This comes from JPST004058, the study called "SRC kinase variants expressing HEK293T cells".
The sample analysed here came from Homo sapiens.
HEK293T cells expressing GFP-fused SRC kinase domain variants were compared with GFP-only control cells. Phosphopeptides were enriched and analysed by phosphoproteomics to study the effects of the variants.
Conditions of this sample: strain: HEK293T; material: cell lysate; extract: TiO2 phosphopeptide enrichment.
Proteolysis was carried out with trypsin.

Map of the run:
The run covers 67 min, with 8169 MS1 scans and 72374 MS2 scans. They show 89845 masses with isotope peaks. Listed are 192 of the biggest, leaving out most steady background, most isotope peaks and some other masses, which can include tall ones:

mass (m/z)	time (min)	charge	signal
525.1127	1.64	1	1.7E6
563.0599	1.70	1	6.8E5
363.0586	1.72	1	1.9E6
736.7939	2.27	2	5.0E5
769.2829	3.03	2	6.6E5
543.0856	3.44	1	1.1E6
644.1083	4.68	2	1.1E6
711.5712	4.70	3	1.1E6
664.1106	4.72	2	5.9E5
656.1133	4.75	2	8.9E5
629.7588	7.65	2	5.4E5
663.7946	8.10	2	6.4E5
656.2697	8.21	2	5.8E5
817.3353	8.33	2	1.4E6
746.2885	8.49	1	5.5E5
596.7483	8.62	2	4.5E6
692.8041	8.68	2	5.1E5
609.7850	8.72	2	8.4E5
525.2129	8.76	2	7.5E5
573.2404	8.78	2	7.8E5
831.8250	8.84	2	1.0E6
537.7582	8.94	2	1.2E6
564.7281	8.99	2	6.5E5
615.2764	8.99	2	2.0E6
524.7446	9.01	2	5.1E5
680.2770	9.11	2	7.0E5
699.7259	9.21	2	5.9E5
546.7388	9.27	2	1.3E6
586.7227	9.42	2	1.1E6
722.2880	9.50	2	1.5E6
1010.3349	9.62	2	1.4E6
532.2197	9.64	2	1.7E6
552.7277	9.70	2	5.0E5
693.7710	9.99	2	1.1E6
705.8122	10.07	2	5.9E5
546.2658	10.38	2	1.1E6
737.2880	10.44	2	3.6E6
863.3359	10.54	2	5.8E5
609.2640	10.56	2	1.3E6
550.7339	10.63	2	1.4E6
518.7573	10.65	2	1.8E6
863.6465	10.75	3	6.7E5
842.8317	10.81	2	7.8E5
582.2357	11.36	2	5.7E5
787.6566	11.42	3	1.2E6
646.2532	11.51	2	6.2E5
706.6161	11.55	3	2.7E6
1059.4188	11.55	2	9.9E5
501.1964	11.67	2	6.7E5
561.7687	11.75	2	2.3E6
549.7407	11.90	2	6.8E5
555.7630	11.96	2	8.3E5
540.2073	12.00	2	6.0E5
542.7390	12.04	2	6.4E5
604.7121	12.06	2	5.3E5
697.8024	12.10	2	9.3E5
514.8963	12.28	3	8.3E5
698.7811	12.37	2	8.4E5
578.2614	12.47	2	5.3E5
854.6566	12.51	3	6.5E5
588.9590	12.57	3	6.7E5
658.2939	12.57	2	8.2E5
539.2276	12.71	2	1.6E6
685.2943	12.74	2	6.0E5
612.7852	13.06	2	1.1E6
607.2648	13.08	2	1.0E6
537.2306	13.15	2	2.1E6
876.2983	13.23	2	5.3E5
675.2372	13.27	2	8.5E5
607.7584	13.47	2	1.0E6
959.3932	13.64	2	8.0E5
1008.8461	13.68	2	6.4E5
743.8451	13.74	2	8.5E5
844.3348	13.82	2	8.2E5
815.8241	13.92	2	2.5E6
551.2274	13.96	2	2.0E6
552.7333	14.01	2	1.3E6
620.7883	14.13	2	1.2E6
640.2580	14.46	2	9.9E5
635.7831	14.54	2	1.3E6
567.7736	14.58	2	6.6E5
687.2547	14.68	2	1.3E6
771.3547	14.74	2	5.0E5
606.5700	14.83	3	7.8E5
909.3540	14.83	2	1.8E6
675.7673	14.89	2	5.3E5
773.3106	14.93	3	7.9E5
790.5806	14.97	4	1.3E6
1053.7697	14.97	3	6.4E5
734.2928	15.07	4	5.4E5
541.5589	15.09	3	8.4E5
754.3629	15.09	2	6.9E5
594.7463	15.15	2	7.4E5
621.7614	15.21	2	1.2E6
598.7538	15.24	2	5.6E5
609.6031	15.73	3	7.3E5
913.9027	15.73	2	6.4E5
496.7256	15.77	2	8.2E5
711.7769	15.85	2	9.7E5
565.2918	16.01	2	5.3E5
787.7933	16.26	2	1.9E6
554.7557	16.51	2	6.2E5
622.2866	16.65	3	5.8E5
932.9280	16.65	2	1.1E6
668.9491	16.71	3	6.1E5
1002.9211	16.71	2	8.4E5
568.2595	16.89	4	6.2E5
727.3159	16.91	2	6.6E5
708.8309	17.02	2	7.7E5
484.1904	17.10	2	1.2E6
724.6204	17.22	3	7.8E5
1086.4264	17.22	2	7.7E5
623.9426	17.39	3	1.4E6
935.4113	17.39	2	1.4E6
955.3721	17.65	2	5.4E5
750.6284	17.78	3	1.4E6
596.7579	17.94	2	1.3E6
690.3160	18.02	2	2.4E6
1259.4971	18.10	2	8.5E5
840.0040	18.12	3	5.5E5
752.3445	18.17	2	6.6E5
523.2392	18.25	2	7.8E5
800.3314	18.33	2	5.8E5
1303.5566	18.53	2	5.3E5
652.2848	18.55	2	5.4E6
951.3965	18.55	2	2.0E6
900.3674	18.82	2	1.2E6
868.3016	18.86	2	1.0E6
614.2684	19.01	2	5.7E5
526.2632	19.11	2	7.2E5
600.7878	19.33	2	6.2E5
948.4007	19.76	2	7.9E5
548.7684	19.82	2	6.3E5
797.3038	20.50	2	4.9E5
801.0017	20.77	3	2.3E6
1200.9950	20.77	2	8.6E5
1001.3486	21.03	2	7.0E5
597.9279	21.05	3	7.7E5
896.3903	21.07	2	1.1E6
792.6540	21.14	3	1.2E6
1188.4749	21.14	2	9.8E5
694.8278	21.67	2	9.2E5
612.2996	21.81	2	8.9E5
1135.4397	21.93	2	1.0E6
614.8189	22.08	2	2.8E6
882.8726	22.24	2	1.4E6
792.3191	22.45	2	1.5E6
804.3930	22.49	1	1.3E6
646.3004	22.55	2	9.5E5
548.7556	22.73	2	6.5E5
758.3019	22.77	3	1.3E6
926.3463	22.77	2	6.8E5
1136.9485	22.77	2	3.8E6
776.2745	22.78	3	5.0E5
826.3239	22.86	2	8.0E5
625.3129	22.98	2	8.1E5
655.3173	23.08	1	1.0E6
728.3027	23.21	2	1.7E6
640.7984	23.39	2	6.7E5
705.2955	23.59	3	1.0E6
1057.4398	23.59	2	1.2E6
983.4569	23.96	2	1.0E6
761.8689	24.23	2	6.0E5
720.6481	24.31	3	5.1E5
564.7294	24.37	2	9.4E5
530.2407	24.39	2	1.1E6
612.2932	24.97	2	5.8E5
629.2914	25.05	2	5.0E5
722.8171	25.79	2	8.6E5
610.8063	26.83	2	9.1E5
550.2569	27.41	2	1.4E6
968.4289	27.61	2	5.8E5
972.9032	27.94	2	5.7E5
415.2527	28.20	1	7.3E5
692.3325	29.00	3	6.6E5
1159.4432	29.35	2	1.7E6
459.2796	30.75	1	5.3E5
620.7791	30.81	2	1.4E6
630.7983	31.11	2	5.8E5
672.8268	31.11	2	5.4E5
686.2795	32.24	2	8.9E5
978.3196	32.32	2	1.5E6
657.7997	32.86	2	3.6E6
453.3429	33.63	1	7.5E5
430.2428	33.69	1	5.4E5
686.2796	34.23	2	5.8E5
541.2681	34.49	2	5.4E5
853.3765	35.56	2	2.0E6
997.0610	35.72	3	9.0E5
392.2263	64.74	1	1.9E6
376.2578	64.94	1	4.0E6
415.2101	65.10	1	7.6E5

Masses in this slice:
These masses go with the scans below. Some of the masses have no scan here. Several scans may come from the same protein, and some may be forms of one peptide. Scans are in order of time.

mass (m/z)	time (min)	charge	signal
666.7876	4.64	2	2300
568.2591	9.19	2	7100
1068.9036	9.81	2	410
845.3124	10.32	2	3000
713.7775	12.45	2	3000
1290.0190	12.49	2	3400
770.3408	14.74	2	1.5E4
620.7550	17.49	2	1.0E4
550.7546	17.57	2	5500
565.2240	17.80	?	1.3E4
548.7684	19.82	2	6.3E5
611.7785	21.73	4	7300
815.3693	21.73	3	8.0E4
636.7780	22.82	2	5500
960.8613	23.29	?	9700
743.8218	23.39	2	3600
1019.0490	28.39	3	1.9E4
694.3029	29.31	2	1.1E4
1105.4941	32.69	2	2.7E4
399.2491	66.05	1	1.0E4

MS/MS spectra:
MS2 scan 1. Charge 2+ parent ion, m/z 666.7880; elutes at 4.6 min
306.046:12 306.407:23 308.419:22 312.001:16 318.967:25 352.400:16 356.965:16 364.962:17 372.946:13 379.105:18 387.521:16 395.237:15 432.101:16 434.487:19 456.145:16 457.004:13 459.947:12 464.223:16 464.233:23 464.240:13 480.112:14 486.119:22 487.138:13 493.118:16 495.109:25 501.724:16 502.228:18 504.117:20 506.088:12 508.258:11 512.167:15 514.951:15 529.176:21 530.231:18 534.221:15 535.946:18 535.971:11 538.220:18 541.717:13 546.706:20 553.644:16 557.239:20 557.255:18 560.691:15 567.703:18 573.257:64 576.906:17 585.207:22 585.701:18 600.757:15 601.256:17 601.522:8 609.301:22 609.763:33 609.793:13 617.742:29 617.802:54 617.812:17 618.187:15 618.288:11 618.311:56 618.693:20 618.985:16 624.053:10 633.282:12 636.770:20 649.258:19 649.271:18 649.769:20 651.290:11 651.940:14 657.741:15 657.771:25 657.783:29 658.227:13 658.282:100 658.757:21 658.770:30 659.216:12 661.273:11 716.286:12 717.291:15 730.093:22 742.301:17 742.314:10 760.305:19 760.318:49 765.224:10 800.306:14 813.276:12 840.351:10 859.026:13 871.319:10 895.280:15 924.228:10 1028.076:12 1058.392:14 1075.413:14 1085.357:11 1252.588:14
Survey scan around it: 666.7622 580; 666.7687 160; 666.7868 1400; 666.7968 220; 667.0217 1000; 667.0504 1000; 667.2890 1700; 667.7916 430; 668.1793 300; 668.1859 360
Peak annotations:
- 573.257: y5+
- 1075.413: y9+
- 538.220: y9++
- 760.318: b6+
- 557.239: b9++
- 600.757: b10++
- 1058.392: y9-NH3+
- 464.233: b4-H3PO4+
- 742.301: b6-H2O+
- 840.351: b7-NH3+
- 508.258: b9-H3PO4++
- 617.802: p-H3PO4++
- 657.783: p-H2O++
- 658.282: p-NH3++
- 601.256: b10++ isotope
Proposed peptide: TRHS[Phospho]PTPQQSN
ID confidence: high
Runners-up: T[Phospho]RHSPTPQQSN - very low
Source protein: Serine/arginine repetitive matrix protein 1 (SRRM1, Q8IYB3)

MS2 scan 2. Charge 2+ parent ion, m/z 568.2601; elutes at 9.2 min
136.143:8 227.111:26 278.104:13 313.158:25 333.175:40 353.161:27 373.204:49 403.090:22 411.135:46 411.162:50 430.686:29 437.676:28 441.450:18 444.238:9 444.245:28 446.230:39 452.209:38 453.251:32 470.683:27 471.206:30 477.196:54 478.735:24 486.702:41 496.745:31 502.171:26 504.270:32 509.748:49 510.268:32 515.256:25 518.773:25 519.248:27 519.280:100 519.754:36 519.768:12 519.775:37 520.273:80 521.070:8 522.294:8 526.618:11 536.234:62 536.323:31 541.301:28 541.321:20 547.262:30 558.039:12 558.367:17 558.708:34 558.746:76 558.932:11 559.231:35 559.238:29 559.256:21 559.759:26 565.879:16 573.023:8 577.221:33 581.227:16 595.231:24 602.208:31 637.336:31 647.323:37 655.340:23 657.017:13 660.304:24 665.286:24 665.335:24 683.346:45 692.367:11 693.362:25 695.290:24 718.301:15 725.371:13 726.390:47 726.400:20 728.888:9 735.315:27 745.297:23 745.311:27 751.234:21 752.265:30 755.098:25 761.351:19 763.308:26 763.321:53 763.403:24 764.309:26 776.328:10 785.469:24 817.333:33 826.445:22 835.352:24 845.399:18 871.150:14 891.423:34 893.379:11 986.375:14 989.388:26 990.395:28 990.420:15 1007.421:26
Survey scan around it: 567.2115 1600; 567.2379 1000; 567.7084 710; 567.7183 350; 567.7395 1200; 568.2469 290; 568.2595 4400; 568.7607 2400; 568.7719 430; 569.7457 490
Peak annotations:
- 373.204: y3+
- 444.245: y4+
- 541.301: y5+
- 725.371: y7+
- 411.135: b3+
- 595.231: b5+
- 763.308: b7+
- 430.686: b8++
- 227.111: b2-NH3+
- 313.158: b3-H3PO4+
- 577.221: b5-H2O+
- 665.335: b7-H3PO4+
- 745.297: b7-H2O+
- 333.175: b7-H3PO4++
- 891.423: b9-H3PO4+
- 486.702: b9-NH3++
- 735.315: a7+
- 519.280: p-H3PO4++
- 559.256: p-H2O++
- 559.759: p-H2O++ isotope
Proposed peptide: SRS[Phospho]PSPAPEK
ID confidence: high
Runners-up: S[Phospho]RSPSPAPEK - very low
Source protein: Serine/arginine repetitive matrix protein 1 (SRRM1, Q8IYB3)

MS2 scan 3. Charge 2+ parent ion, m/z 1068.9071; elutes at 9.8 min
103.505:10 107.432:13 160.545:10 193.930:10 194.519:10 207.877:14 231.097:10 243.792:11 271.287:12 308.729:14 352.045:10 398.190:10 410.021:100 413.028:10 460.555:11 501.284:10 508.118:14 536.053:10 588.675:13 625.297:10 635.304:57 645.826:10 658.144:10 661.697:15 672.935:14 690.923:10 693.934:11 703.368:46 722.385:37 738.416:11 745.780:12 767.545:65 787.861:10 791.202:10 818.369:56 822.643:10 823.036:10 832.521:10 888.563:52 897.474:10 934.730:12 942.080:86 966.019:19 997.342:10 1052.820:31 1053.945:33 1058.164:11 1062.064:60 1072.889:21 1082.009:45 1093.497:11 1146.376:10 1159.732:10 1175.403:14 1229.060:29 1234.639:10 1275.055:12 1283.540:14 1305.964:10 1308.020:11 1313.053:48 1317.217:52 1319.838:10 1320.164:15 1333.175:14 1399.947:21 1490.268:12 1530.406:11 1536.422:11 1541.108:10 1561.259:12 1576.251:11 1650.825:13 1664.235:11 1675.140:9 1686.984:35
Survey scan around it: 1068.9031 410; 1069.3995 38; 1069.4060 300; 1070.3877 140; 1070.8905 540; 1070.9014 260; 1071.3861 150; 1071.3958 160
Peak annotations: -
Proposed peptide: unassigned

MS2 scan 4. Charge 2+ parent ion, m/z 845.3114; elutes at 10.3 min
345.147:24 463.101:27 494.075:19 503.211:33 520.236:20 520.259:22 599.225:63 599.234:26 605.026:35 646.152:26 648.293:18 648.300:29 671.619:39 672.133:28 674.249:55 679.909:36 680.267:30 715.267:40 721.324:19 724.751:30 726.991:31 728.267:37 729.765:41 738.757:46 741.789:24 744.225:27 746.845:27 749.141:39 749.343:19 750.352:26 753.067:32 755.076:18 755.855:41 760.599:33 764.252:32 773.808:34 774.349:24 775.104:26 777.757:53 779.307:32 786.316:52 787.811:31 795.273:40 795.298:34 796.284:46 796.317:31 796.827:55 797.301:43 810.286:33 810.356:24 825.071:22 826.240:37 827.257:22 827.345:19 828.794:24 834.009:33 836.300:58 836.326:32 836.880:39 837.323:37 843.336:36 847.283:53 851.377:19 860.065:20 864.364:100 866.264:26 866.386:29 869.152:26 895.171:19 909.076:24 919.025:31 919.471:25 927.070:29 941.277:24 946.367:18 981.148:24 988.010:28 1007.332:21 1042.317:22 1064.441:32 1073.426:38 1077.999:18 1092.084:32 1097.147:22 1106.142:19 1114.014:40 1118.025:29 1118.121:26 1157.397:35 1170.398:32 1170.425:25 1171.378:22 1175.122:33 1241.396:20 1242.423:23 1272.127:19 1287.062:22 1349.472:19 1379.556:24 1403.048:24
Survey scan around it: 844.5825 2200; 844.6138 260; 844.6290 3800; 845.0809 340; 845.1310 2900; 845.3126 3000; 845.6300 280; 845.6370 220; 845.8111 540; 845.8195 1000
Peak annotations:
- 520.236: y5+
- 648.293: y6+
- 749.343: y7+
- 864.364: y8+
- 1064.441: y10+
- 826.240: b7+
- 941.277: b8+
- 1042.317: b9+
- 1170.398: b10+
- 503.211: y5-NH3+
- 599.234: b6-H3PO4+
- 728.267: b7-H3PO4+
- 796.317: p-H3PO4++
- 836.300: p-H2O++
Proposed peptide: VDEDS[Phospho]AEDTQSNDGK
ID confidence: high
Runners-up: none
Source protein: STE20-like serine/threonine-protein kinase (SLK, Q9H2G2)

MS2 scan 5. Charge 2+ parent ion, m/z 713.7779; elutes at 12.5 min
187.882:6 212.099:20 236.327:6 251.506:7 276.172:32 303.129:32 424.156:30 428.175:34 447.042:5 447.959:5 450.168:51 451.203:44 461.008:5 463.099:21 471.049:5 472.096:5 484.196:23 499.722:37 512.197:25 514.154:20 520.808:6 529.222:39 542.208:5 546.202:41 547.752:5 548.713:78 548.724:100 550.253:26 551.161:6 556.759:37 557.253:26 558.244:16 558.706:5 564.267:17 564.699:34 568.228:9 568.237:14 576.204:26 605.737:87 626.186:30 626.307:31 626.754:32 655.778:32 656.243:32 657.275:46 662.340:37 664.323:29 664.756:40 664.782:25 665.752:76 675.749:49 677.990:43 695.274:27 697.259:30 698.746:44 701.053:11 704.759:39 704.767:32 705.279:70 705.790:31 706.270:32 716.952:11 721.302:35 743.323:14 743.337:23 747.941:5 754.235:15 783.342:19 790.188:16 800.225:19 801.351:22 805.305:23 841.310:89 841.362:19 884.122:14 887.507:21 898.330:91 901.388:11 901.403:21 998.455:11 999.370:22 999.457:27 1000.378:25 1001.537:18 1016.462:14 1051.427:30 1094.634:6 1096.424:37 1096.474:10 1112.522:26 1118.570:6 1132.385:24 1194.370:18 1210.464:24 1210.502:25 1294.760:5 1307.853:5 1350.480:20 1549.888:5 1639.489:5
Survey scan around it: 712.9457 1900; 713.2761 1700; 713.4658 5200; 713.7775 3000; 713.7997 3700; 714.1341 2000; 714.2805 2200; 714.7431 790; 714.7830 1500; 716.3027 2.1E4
Peak annotations:
- 841.310: y7+
- 898.330: y8+
- 999.370: y9+
- 1096.424: y10+
- 548.713: y10++
- 1210.464: y11+
- 605.737: y11++
- 428.175: b4+
- 529.222: b5+
- 626.186: y5-NH3+
- 743.337: y7-H3PO4+
- 901.403: y9-H3PO4+
- 451.203: y9-H3PO4++
- 998.455: y10-H3PO4+
- 499.722: y10-H3PO4++
- 512.197: b5-NH3+
- 568.237: b6-H2O+
- 303.129: a3+
- 664.782: p-H3PO4++
- 704.767: p-H2O++
- 1000.378: y9+ isotope
Proposed peptide: SENPTGPTEGS[Phospho]DR
ID confidence: moderate
Runners-up: SENPTGPT[Phospho]EGSDR - very low
Source protein: Lysophosphatidic acid receptor 1 (LPAR1, Q92633)

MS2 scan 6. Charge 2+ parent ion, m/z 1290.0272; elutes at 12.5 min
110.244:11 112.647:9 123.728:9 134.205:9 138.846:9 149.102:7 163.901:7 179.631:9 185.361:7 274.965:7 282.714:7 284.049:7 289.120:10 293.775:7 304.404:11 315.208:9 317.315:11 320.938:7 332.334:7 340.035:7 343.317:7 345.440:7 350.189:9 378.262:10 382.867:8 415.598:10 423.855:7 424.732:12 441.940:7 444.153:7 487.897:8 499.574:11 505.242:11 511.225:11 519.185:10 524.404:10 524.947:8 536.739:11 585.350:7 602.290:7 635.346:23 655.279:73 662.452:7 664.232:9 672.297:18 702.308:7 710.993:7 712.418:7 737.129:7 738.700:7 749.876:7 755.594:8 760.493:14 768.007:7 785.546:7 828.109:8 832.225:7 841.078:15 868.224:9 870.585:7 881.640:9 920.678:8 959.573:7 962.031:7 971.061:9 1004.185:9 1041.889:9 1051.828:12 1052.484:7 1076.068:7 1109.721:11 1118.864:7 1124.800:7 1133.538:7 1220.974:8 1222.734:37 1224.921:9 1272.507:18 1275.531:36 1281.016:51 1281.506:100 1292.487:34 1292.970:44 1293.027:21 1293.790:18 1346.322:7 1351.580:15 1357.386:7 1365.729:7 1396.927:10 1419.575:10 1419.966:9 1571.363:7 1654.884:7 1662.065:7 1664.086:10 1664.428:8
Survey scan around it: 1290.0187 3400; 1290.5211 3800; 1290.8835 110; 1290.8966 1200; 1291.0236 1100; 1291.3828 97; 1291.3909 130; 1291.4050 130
Peak annotations: -
Proposed peptide: no peptide assigned

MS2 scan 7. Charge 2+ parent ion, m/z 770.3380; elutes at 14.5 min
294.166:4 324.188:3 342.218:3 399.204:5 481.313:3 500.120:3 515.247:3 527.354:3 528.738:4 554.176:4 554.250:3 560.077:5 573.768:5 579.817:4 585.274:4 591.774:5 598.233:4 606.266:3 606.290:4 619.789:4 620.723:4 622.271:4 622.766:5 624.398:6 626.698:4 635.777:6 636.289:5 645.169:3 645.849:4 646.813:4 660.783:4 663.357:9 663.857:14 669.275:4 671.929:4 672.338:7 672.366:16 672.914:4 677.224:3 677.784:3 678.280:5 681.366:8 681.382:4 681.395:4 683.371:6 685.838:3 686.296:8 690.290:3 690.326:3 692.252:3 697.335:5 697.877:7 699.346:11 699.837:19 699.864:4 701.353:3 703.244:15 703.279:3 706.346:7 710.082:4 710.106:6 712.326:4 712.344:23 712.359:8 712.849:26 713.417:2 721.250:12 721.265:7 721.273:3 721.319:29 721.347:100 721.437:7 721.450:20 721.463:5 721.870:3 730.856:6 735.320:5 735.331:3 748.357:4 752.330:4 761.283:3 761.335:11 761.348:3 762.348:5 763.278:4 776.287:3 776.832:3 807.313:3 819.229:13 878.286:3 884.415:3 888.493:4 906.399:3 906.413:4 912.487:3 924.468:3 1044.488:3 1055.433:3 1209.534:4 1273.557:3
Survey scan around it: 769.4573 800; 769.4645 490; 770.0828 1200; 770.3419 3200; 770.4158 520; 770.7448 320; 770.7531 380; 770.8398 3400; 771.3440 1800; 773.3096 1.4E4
Peak annotations:
- 624.398: y5+
- 721.450: y6+
- 1055.433: y8+
- 622.271: y10++
- 686.296: y11++
- 819.229: b7+
- 1044.488: y9-H3PO4+
- 677.784: y11-NH3++
- 685.838: y12-H3PO4++
- 554.250: b6-H3PO4+
- 721.250: b7-H3PO4+
- 721.347: p-H3PO4++
- 761.335: p-H2O++
Proposed peptide: APQTSS[Phospho]S[Phospho]PPPVRR
ID confidence: low
Runners-up: APQTS[Phospho]SS[Phospho]PPPVRR - very low; APQT[Phospho]SSS[Phospho]PPPVRR - very low
Source protein: Serine/arginine repetitive matrix protein 1 (SRRM1, Q8IYB3)

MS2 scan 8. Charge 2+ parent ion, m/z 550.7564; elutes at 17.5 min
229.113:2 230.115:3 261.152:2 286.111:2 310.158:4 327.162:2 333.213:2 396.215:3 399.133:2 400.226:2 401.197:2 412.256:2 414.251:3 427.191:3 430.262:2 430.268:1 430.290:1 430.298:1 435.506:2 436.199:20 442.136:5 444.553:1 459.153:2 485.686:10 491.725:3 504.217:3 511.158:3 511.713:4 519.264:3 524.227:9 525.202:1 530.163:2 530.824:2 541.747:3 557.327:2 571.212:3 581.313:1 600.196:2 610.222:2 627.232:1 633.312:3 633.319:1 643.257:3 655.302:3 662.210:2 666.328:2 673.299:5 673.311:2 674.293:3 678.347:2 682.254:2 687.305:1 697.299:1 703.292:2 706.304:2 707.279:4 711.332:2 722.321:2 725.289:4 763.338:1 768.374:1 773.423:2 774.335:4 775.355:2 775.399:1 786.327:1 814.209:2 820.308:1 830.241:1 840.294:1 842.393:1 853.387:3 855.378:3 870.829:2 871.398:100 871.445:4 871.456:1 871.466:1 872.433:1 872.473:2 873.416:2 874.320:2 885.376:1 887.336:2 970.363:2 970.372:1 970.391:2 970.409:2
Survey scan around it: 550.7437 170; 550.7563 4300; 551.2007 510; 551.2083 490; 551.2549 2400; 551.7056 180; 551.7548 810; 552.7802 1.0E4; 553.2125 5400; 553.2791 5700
Peak annotations:
- 333.213: y3+
- 430.268: y4+
- 673.299: y5+
- 774.335: y6+
- 871.398: y7+
- 436.199: y7++
- 230.115: b2+
- 327.162: b3+
- 412.256: y4-H2O+
- 853.387: y7-H2O+
- 427.191: y7-H2O++
- 491.725: y8-NH3++
- 541.747: p-H2O++
- 442.136: internal-PTY[Phospho]
- 725.289: internal-PTY[Phospho]PSV
Proposed peptide: TQPTY[Phospho]PSVK
ID confidence: very high
Runners-up: none
Source protein: NF-kappa-B-repressing factor (NKRF, O15226)

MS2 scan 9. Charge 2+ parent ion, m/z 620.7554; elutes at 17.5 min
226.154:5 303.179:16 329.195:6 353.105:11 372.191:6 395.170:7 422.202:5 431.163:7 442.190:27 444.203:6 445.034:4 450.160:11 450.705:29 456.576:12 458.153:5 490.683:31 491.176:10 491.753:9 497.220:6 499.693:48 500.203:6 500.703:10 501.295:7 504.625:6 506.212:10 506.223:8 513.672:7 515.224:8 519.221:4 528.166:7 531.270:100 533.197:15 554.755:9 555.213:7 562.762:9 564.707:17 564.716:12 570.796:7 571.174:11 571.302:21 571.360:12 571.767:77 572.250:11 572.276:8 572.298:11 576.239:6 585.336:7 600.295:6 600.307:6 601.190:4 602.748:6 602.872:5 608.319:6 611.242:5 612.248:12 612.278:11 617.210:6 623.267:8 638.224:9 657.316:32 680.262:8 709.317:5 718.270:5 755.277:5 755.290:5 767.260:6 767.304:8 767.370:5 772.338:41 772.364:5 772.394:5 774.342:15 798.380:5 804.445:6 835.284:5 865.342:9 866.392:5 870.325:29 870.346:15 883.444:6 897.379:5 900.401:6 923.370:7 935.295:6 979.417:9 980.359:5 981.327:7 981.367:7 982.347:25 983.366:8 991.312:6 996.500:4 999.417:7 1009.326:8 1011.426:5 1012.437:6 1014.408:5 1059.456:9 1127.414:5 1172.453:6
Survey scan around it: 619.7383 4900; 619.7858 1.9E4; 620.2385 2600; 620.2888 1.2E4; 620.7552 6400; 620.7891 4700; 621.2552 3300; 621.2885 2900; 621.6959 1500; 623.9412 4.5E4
Peak annotations: -
Proposed peptide: unknown

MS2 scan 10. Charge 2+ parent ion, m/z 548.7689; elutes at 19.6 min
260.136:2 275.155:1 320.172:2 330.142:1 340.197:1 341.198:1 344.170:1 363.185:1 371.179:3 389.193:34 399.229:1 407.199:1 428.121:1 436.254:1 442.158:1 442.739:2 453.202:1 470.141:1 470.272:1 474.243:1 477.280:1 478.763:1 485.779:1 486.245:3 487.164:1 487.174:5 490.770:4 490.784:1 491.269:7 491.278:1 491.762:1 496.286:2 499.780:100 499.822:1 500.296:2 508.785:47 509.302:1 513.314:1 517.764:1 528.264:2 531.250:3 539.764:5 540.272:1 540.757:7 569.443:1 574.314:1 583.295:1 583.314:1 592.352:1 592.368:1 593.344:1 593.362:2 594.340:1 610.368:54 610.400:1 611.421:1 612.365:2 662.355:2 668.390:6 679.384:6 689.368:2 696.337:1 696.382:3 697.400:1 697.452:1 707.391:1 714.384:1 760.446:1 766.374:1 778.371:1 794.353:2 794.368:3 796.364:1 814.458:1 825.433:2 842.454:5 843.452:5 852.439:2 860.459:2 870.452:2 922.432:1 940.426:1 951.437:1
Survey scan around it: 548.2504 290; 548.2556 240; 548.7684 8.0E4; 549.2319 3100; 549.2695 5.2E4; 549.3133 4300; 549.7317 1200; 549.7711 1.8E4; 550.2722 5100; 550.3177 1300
Peak annotations:
- 513.314: y4+
- 610.368: y5+
- 389.193: y6++
- 940.426: y7+
- 320.172: b2+
- 487.174: b3+
- 794.353: b6+
- 922.432: b7+
- 399.229: y3-NH3+
- 496.286: y4-NH3+
- 593.344: y5-NH3+
- 679.384: y6-H3PO4+
- 340.197: y6-H3PO4++
- 842.454: y7-H3PO4+
- 470.141: b3-NH3+
- 486.245: b4-H3PO4+
- 583.295: b5-H3PO4+
- 696.382: b6-H3PO4+
- 453.202: b7-NH3++
- 499.780: p-H3PO4++
- 539.764: p-H2O++
- 428.121: internal-YS[Phospho]P
- 436.254: internal-PPIQ
Proposed peptide: RYS[Phospho]PPIQR
ID confidence: very high
Runners-up: none
Source protein: Serine/arginine repetitive matrix protein 1 (SRRM1, Q8IYB3)

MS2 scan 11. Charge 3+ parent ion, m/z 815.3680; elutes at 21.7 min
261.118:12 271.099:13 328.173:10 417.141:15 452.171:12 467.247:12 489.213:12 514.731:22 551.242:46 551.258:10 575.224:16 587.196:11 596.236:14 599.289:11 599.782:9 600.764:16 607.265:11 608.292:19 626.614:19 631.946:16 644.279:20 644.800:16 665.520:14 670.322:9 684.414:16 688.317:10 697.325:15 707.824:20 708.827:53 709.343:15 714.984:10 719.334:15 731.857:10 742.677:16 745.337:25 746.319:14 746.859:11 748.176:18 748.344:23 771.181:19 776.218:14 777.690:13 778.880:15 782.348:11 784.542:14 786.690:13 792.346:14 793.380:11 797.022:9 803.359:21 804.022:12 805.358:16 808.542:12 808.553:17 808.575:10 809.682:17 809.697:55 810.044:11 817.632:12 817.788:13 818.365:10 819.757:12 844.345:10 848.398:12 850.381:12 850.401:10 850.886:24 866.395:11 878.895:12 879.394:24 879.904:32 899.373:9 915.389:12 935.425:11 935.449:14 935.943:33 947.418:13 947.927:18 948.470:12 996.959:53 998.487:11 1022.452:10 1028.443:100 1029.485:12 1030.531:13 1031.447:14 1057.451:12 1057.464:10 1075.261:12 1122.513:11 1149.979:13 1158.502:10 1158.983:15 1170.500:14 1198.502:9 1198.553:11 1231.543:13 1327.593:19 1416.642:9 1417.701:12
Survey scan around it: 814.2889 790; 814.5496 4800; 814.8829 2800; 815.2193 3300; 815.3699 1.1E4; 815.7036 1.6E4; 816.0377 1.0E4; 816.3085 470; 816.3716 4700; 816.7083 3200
Peak annotations:
- 575.224: y4+
- 1028.443: y9+
- 514.731: y9++
- 1327.593: y12+
- 707.824: y13++
- 878.895: y17++
- 947.418: y18++
- 996.959: y19++
- 719.334: y20+++
- 452.171: b4+
- 551.242: b5+
- 688.317: b6+
- 745.337: b7+
- 1231.543: b12+
- 1416.642: b14+
- 708.827: b14++
- 850.381: b17++
- 935.449: b19++
- 271.099: b3-H2O+
- 607.265: b12-H2O++
- 748.344: b15-H2O++
- 261.118: a3+
- 809.697: p-NH3+++
- 850.886: b17++ isotope
- 879.394: y17++ isotope
- 879.904: y17++ 2nd isotope
- 947.927: y18++ isotope
Proposed peptide: NSSYVHGGLDSNGKPADAVY[Phospho]GQK
ID confidence: high
Runners-up: none
Source protein: Ras GTPase-activating protein-binding protein 1 (G3BP1, Q13283)

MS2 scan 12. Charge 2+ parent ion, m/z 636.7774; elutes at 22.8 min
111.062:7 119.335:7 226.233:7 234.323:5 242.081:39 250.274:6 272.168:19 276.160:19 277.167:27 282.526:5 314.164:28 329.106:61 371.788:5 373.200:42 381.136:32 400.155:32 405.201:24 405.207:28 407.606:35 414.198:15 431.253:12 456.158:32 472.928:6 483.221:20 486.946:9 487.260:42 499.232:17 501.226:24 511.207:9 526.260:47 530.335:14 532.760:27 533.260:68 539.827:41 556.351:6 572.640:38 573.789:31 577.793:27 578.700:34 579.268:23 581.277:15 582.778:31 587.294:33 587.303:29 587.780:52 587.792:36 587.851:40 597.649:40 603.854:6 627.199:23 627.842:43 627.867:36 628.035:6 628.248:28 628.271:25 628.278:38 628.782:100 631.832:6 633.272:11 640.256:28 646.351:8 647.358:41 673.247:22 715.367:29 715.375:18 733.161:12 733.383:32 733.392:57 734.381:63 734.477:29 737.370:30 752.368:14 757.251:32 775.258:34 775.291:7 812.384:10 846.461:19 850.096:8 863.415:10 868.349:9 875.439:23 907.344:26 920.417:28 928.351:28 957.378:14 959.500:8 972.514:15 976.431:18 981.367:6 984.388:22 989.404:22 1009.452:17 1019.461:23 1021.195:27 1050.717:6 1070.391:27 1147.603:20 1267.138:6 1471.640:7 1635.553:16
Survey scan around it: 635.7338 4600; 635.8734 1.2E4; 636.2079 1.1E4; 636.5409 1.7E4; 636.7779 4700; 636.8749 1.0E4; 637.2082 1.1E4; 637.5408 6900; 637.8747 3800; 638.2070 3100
Peak annotations:
- 405.207: y3+
- 533.260: y4+
- 646.351: y5+
- 733.383: y6+
- 846.461: y7+
- 579.268: y10++
- 627.199: b6+
- 868.349: b8+
- 715.375: y6-H2O+
- 972.514: y9-H3PO4+
- 242.081: b3-H2O+
- 329.106: b4-H3PO4+
- 587.792: p-H3PO4++
- 628.271: p-NH3++
Proposed peptide: DSGS[Phospho]ISLQETR
ID confidence: moderate
Runners-up: DS[Phospho]GSISLQETR - very low
Source protein: STE20-like serine/threonine-protein kinase (SLK, Q9H2G2)

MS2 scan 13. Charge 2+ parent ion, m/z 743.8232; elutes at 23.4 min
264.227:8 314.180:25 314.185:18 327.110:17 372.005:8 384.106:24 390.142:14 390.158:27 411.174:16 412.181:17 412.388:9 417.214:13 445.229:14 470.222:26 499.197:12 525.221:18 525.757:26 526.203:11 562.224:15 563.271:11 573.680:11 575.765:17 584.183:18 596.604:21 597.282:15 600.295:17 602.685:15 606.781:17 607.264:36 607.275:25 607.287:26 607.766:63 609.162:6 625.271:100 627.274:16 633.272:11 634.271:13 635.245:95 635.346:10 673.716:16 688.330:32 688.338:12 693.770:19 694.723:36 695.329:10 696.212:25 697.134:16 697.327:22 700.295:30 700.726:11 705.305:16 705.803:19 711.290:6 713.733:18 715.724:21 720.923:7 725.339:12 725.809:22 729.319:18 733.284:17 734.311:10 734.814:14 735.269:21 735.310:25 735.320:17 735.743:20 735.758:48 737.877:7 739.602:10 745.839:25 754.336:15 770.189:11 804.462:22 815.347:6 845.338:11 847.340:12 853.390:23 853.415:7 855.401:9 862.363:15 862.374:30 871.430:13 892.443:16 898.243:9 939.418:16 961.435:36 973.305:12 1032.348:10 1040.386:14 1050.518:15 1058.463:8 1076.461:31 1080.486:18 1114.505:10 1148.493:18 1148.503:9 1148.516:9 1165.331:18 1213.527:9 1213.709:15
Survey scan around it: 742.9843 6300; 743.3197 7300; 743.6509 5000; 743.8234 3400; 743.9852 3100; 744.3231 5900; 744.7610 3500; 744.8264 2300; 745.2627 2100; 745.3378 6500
Peak annotations:
- 390.142: y2+
- 635.245: y5+
- 734.311: y6+
- 862.374: y7+
- 961.435: y8+
- 1076.461: y9+
- 1213.527: y10+
- 607.264: y10++
- 700.295: y11++
- 411.174: b3+
- 526.203: b4+
- 625.271: b5+
- 939.418: b8+
- 470.222: b8++
- 845.338: y7-NH3+
- 1058.463: y9-H2O+
- 735.320: b6-H2O+
- 1080.486: b10-NH3+
- 734.814: p-H2O++
- 735.310: p-NH3++
Proposed peptide: SWHDVQVSSAY[Phospho]K
ID confidence: very high
Runners-up: none
Source protein: a variant or close relative of Tumor protein D54 (TPD52L2, O43399)

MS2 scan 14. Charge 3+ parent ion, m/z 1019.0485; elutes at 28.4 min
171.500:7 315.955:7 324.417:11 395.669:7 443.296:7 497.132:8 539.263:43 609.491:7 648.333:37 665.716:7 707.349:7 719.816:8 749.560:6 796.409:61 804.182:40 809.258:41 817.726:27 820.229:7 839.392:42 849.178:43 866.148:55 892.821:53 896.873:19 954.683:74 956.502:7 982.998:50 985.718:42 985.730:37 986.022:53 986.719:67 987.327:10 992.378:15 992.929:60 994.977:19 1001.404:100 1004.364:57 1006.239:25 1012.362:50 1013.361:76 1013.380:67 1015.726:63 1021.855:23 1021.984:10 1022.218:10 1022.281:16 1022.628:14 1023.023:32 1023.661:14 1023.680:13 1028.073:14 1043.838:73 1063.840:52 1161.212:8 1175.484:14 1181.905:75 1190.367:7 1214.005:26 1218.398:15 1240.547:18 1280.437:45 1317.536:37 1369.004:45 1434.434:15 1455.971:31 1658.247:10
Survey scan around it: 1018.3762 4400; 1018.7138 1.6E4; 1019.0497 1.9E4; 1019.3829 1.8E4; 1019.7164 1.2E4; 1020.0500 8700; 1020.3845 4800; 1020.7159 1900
Peak annotations: -
Proposed peptide: unidentified

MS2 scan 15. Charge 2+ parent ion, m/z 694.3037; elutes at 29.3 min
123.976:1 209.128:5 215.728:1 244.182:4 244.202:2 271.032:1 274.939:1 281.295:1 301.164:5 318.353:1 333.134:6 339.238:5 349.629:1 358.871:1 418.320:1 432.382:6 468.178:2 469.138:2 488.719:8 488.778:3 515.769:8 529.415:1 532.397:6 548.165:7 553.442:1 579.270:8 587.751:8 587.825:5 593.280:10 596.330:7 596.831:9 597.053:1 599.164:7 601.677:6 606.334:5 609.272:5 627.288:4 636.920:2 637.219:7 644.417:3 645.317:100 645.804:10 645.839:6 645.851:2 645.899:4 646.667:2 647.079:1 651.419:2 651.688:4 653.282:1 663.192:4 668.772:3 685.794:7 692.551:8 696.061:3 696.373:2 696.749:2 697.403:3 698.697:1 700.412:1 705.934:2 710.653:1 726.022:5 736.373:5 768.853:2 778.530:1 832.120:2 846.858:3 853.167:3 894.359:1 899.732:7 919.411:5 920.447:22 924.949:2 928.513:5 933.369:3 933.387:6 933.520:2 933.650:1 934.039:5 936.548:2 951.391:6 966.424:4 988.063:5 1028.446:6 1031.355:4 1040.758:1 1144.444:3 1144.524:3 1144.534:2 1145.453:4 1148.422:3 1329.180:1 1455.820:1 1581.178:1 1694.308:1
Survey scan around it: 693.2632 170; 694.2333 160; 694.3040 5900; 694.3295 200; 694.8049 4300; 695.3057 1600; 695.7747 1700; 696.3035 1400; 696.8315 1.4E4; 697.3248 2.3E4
Peak annotations:
- 920.447: y8+
- 587.751: y10++
- 301.164: b3+
- 1031.355: b9+
- 1144.444: b10+
- 339.238: y3-H2O+
- 933.387: b9-H3PO4+
- 645.317: p-H3PO4++
- 685.794: p-NH3++
Proposed peptide: RGSS[Phospho]PGS[Phospho]LEIPK
ID confidence: high
Runners-up: none
Source protein: Ral GTPase-activating protein subunit alpha-1 (RALGAPA1, Q6GYQ0)

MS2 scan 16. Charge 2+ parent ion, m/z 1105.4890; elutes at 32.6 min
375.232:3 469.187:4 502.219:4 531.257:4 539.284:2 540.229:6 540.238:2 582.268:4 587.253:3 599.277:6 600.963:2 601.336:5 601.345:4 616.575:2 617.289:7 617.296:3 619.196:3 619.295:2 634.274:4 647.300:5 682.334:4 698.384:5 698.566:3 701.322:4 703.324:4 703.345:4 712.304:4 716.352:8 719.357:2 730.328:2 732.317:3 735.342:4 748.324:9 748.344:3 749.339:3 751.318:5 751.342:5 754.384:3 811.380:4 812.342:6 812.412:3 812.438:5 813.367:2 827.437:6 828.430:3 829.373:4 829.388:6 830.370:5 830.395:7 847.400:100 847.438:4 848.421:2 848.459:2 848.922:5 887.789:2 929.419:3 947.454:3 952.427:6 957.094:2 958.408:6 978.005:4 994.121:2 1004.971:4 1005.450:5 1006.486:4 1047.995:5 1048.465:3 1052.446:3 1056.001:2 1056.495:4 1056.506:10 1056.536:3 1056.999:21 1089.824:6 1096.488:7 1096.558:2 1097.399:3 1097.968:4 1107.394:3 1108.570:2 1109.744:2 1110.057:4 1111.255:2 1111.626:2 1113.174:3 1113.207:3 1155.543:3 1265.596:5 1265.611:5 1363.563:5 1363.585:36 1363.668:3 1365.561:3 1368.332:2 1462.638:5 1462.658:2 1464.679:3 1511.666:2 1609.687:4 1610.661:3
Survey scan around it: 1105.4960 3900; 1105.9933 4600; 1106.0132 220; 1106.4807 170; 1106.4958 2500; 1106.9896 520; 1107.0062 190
Peak annotations:
- 375.232: y3+
- 601.336: y5+
- 827.437: y7+
- 1363.585: y12+
- 1462.658: y13+
- 1004.971: y18++
- 1048.465: y19++
- 617.289: b6+
- 748.324: b7+
- 847.400: b8+
- 1609.687: b15+
- 1265.611: y12-H3PO4+
- 848.421: y16-H3PO4++
- 952.427: y17-H2O++
- 599.277: b6-H2O+
- 730.328: b7-H2O+
- 829.388: b8-H2O+
- 830.370: b8-NH3+
- 1365.561: b13-H2O+
- 1511.666: b15-H3PO4+
- 1056.506: p-H3PO4++
- 1096.488: p-H2O++
- 540.229: internal-PEPES
- 1056.999: p-H3PO4++ isotope
Proposed peptide: NSSQSLMVPQSGS[Phospho]PEPESIR
ID confidence: moderate
Runners-up: NSSQSLMVPQS[Phospho]GSPEPESIR - very low
Source protein: Multiple PDZ domain protein (MPDZ, O75970)

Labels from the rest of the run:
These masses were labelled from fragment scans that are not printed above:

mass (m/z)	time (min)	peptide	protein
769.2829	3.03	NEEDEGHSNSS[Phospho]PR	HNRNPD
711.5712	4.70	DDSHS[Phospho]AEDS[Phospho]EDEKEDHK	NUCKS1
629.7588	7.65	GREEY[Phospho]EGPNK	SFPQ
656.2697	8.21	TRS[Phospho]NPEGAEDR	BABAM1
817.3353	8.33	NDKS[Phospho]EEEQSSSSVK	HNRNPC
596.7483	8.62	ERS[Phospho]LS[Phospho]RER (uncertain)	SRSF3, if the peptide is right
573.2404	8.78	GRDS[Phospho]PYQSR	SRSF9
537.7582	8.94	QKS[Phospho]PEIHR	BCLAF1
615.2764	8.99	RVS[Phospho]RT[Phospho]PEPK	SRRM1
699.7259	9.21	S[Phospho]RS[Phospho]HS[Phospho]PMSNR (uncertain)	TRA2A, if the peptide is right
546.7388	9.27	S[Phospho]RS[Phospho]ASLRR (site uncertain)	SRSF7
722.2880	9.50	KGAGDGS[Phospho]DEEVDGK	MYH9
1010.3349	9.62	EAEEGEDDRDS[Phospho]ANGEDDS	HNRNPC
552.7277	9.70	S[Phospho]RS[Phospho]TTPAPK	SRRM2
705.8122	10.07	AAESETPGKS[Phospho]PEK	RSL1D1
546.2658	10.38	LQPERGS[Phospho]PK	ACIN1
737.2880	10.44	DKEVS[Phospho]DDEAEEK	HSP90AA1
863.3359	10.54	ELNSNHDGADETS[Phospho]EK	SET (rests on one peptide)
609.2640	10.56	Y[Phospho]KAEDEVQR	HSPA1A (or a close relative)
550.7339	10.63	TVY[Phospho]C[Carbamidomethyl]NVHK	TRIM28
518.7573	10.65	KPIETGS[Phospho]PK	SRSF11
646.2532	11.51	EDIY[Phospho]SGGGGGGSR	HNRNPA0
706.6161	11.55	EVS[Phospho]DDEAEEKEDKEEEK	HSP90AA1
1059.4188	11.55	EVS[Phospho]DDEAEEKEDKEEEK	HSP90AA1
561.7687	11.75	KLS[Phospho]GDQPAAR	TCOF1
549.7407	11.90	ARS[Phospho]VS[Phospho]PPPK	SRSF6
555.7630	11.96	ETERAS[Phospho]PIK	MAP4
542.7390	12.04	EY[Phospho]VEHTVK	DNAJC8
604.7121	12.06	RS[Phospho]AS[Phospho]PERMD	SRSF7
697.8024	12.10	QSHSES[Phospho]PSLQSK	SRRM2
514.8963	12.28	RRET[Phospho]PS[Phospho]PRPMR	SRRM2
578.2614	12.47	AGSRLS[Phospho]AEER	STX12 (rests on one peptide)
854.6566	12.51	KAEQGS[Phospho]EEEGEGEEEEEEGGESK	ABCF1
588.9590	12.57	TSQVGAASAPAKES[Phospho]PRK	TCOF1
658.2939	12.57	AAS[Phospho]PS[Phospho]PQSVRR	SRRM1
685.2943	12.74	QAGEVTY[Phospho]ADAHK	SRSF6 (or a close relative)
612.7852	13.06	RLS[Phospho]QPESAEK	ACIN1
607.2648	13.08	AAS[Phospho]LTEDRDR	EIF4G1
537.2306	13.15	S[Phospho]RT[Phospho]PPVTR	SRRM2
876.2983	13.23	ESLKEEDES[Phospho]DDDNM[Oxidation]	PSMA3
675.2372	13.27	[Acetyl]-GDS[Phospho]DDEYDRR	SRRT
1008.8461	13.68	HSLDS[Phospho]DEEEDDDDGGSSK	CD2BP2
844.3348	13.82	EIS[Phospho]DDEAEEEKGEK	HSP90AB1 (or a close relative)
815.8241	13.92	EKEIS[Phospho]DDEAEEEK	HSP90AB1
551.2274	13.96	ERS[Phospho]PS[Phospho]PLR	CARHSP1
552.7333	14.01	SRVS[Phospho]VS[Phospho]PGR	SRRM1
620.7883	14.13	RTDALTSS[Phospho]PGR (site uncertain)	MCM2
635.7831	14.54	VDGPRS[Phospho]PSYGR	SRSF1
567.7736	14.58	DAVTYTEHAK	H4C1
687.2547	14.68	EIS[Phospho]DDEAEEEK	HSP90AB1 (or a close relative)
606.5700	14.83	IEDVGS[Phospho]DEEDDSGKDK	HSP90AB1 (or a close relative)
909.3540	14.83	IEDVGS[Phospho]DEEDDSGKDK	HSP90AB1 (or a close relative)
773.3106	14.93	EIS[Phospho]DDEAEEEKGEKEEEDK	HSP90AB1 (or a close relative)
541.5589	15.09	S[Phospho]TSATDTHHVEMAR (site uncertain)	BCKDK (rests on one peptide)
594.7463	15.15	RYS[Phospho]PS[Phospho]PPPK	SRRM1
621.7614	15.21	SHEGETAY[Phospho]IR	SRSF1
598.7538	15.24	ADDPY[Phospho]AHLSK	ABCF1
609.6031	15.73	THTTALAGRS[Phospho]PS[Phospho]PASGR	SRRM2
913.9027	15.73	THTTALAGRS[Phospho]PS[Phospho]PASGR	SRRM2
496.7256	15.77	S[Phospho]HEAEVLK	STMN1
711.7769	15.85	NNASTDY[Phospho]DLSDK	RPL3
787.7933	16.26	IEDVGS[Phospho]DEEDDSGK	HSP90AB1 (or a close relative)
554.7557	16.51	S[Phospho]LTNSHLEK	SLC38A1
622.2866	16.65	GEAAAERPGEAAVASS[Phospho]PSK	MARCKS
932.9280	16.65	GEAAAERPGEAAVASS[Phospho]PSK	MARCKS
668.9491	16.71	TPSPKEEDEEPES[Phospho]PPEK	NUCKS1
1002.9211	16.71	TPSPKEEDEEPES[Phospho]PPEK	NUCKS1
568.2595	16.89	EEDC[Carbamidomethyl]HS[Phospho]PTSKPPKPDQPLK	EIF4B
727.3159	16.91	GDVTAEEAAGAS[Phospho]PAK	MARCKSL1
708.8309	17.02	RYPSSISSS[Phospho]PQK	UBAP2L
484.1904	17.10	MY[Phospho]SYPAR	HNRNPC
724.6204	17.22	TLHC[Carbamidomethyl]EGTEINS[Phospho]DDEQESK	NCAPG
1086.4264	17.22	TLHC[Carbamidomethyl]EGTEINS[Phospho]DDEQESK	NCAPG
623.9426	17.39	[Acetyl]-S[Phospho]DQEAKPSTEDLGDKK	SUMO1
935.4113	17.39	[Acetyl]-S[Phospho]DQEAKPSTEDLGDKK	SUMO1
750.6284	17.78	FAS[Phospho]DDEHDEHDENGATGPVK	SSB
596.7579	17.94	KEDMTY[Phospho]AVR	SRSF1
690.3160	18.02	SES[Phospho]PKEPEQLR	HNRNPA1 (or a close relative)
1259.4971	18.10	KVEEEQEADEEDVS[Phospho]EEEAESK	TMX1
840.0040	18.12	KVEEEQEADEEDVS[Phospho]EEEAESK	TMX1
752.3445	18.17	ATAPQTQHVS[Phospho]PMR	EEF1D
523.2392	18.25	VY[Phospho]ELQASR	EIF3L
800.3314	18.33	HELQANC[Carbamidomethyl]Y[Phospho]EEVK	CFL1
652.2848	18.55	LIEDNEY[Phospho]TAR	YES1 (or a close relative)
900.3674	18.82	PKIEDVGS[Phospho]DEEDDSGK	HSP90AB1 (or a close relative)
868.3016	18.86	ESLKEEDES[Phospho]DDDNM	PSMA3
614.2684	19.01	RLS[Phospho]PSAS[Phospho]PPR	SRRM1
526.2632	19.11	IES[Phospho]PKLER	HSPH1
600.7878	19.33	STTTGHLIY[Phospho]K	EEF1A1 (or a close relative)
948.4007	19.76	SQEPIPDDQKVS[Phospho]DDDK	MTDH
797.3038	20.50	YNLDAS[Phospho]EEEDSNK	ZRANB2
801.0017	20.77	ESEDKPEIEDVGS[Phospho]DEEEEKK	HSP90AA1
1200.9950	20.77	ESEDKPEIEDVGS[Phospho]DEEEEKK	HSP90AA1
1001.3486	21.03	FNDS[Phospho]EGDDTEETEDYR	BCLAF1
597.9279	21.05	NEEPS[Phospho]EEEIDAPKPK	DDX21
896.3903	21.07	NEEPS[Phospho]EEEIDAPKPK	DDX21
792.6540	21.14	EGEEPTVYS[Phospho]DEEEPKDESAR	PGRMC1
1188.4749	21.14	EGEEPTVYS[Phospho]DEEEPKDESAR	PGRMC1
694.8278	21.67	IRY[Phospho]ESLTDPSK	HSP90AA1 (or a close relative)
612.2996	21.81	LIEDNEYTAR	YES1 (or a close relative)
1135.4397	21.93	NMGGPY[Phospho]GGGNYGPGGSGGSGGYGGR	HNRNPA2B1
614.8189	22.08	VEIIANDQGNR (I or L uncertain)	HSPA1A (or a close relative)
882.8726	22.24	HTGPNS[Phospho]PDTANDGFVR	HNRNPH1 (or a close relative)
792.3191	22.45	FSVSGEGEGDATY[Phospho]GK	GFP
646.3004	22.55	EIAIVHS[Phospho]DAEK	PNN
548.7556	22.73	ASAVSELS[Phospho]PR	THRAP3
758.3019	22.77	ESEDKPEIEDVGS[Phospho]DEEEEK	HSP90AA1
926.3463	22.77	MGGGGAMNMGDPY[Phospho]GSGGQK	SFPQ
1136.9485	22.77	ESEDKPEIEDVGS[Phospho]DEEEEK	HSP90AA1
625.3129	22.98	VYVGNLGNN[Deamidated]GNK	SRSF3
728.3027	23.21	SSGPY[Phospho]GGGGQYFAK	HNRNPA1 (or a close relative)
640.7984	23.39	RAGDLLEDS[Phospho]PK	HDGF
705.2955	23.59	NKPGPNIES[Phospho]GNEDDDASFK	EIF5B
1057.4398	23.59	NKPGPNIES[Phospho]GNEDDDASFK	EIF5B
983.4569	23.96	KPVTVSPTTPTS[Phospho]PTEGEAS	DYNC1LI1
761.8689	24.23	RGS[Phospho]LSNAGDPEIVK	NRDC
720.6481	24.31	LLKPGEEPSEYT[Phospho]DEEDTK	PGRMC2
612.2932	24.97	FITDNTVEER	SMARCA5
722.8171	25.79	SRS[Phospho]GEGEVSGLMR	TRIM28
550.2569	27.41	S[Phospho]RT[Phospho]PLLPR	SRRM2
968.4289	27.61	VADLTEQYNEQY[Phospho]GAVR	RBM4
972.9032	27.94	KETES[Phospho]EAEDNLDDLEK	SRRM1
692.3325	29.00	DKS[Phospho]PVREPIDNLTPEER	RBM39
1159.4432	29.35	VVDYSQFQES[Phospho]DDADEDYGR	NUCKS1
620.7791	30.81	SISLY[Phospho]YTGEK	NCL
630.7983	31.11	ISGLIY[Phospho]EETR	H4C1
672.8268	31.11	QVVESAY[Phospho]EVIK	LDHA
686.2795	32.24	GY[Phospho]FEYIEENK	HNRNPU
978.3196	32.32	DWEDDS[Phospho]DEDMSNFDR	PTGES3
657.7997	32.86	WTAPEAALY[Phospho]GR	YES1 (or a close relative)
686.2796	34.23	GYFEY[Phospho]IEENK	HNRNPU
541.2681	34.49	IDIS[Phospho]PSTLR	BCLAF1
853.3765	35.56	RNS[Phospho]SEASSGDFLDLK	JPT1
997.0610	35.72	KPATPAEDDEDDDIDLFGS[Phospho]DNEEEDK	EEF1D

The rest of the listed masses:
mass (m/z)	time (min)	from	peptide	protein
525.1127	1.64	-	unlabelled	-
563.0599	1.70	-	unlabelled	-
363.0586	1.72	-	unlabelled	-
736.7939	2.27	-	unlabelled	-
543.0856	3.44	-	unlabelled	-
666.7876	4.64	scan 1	TRHS[Phospho]PTPQQSN (site uncertain)	SRRM1
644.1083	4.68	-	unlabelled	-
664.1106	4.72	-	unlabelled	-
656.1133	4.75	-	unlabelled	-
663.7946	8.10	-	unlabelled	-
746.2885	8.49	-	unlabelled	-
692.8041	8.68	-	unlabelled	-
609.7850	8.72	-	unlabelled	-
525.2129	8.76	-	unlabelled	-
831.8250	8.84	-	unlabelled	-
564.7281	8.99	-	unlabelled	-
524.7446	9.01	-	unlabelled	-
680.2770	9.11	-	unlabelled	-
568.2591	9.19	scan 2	SRS[Phospho]PSPAPEK (site uncertain)	SRRM1
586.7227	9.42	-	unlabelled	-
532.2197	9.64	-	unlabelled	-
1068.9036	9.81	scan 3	unlabelled	-
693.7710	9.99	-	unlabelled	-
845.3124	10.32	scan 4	VDEDS[Phospho]AEDTQSNDGK	SLK
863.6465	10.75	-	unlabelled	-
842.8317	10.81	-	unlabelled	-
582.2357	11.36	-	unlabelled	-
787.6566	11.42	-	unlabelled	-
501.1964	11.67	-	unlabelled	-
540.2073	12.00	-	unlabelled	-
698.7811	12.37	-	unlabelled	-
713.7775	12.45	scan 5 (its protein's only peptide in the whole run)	SENPTGPTEGS[Phospho]DR (site uncertain)	LPAR1 (rests on one peptide)
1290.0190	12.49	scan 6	unlabelled	-
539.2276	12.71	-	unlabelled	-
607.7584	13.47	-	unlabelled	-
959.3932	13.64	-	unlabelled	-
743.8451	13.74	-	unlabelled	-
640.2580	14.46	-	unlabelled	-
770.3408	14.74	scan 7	APQTSS[Phospho]S[Phospho]PPPVRR (site uncertain)	SRRM1
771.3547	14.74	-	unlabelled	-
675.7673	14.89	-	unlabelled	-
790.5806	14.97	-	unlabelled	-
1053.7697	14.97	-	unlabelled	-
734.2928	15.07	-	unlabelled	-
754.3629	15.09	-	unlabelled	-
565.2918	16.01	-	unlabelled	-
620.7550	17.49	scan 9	unlabelled	-
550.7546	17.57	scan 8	TQPTY[Phospho]PSVK	NKRF
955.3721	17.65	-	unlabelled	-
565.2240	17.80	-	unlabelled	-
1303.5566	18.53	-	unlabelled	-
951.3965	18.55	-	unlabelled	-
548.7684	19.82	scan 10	RYS[Phospho]PPIQR	SRRM1
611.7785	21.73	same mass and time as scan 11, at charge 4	NSSYVHGGLDSNGKPADAVY[Phospho]GQK	G3BP1
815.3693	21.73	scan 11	NSSYVHGGLDSNGKPADAVY[Phospho]GQK	G3BP1
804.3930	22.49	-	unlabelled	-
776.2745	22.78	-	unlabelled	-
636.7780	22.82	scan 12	DSGS[Phospho]ISLQETR (site uncertain)	SLK
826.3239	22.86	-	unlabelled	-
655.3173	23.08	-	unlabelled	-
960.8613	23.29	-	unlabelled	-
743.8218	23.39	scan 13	SWHDVQVSSAY[Phospho]K	a variant or close relative of TPD52L2
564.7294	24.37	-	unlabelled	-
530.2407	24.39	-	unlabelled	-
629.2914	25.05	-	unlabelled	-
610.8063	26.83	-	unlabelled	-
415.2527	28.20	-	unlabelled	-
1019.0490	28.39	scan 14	unlabelled	-
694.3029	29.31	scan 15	RGSS[Phospho]PGS[Phospho]LEIPK	RALGAPA1
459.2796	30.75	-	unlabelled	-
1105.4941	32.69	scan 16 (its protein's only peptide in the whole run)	NSSQSLMVPQSGS[Phospho]PEPESIR (site uncertain)	MPDZ (rests on one peptide)
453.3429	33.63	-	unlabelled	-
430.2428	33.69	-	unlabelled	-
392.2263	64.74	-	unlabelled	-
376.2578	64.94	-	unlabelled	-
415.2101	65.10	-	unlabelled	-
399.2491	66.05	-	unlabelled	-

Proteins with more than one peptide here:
- Scans 1, 2, 7 and 10: 4 peptides of Serine/arginine repetitive matrix protein 1 (SRRM1, Q8IYB3). These scans cover residues 207-216, 411-421, 595-602 and 690-702 of its 904 residues.
- Scans 4 and 12: 2 peptides of STE20-like serine/threonine-protein kinase (SLK, Q9H2G2). These scans cover residues 561-575 and 776-786 of its 1235 residues.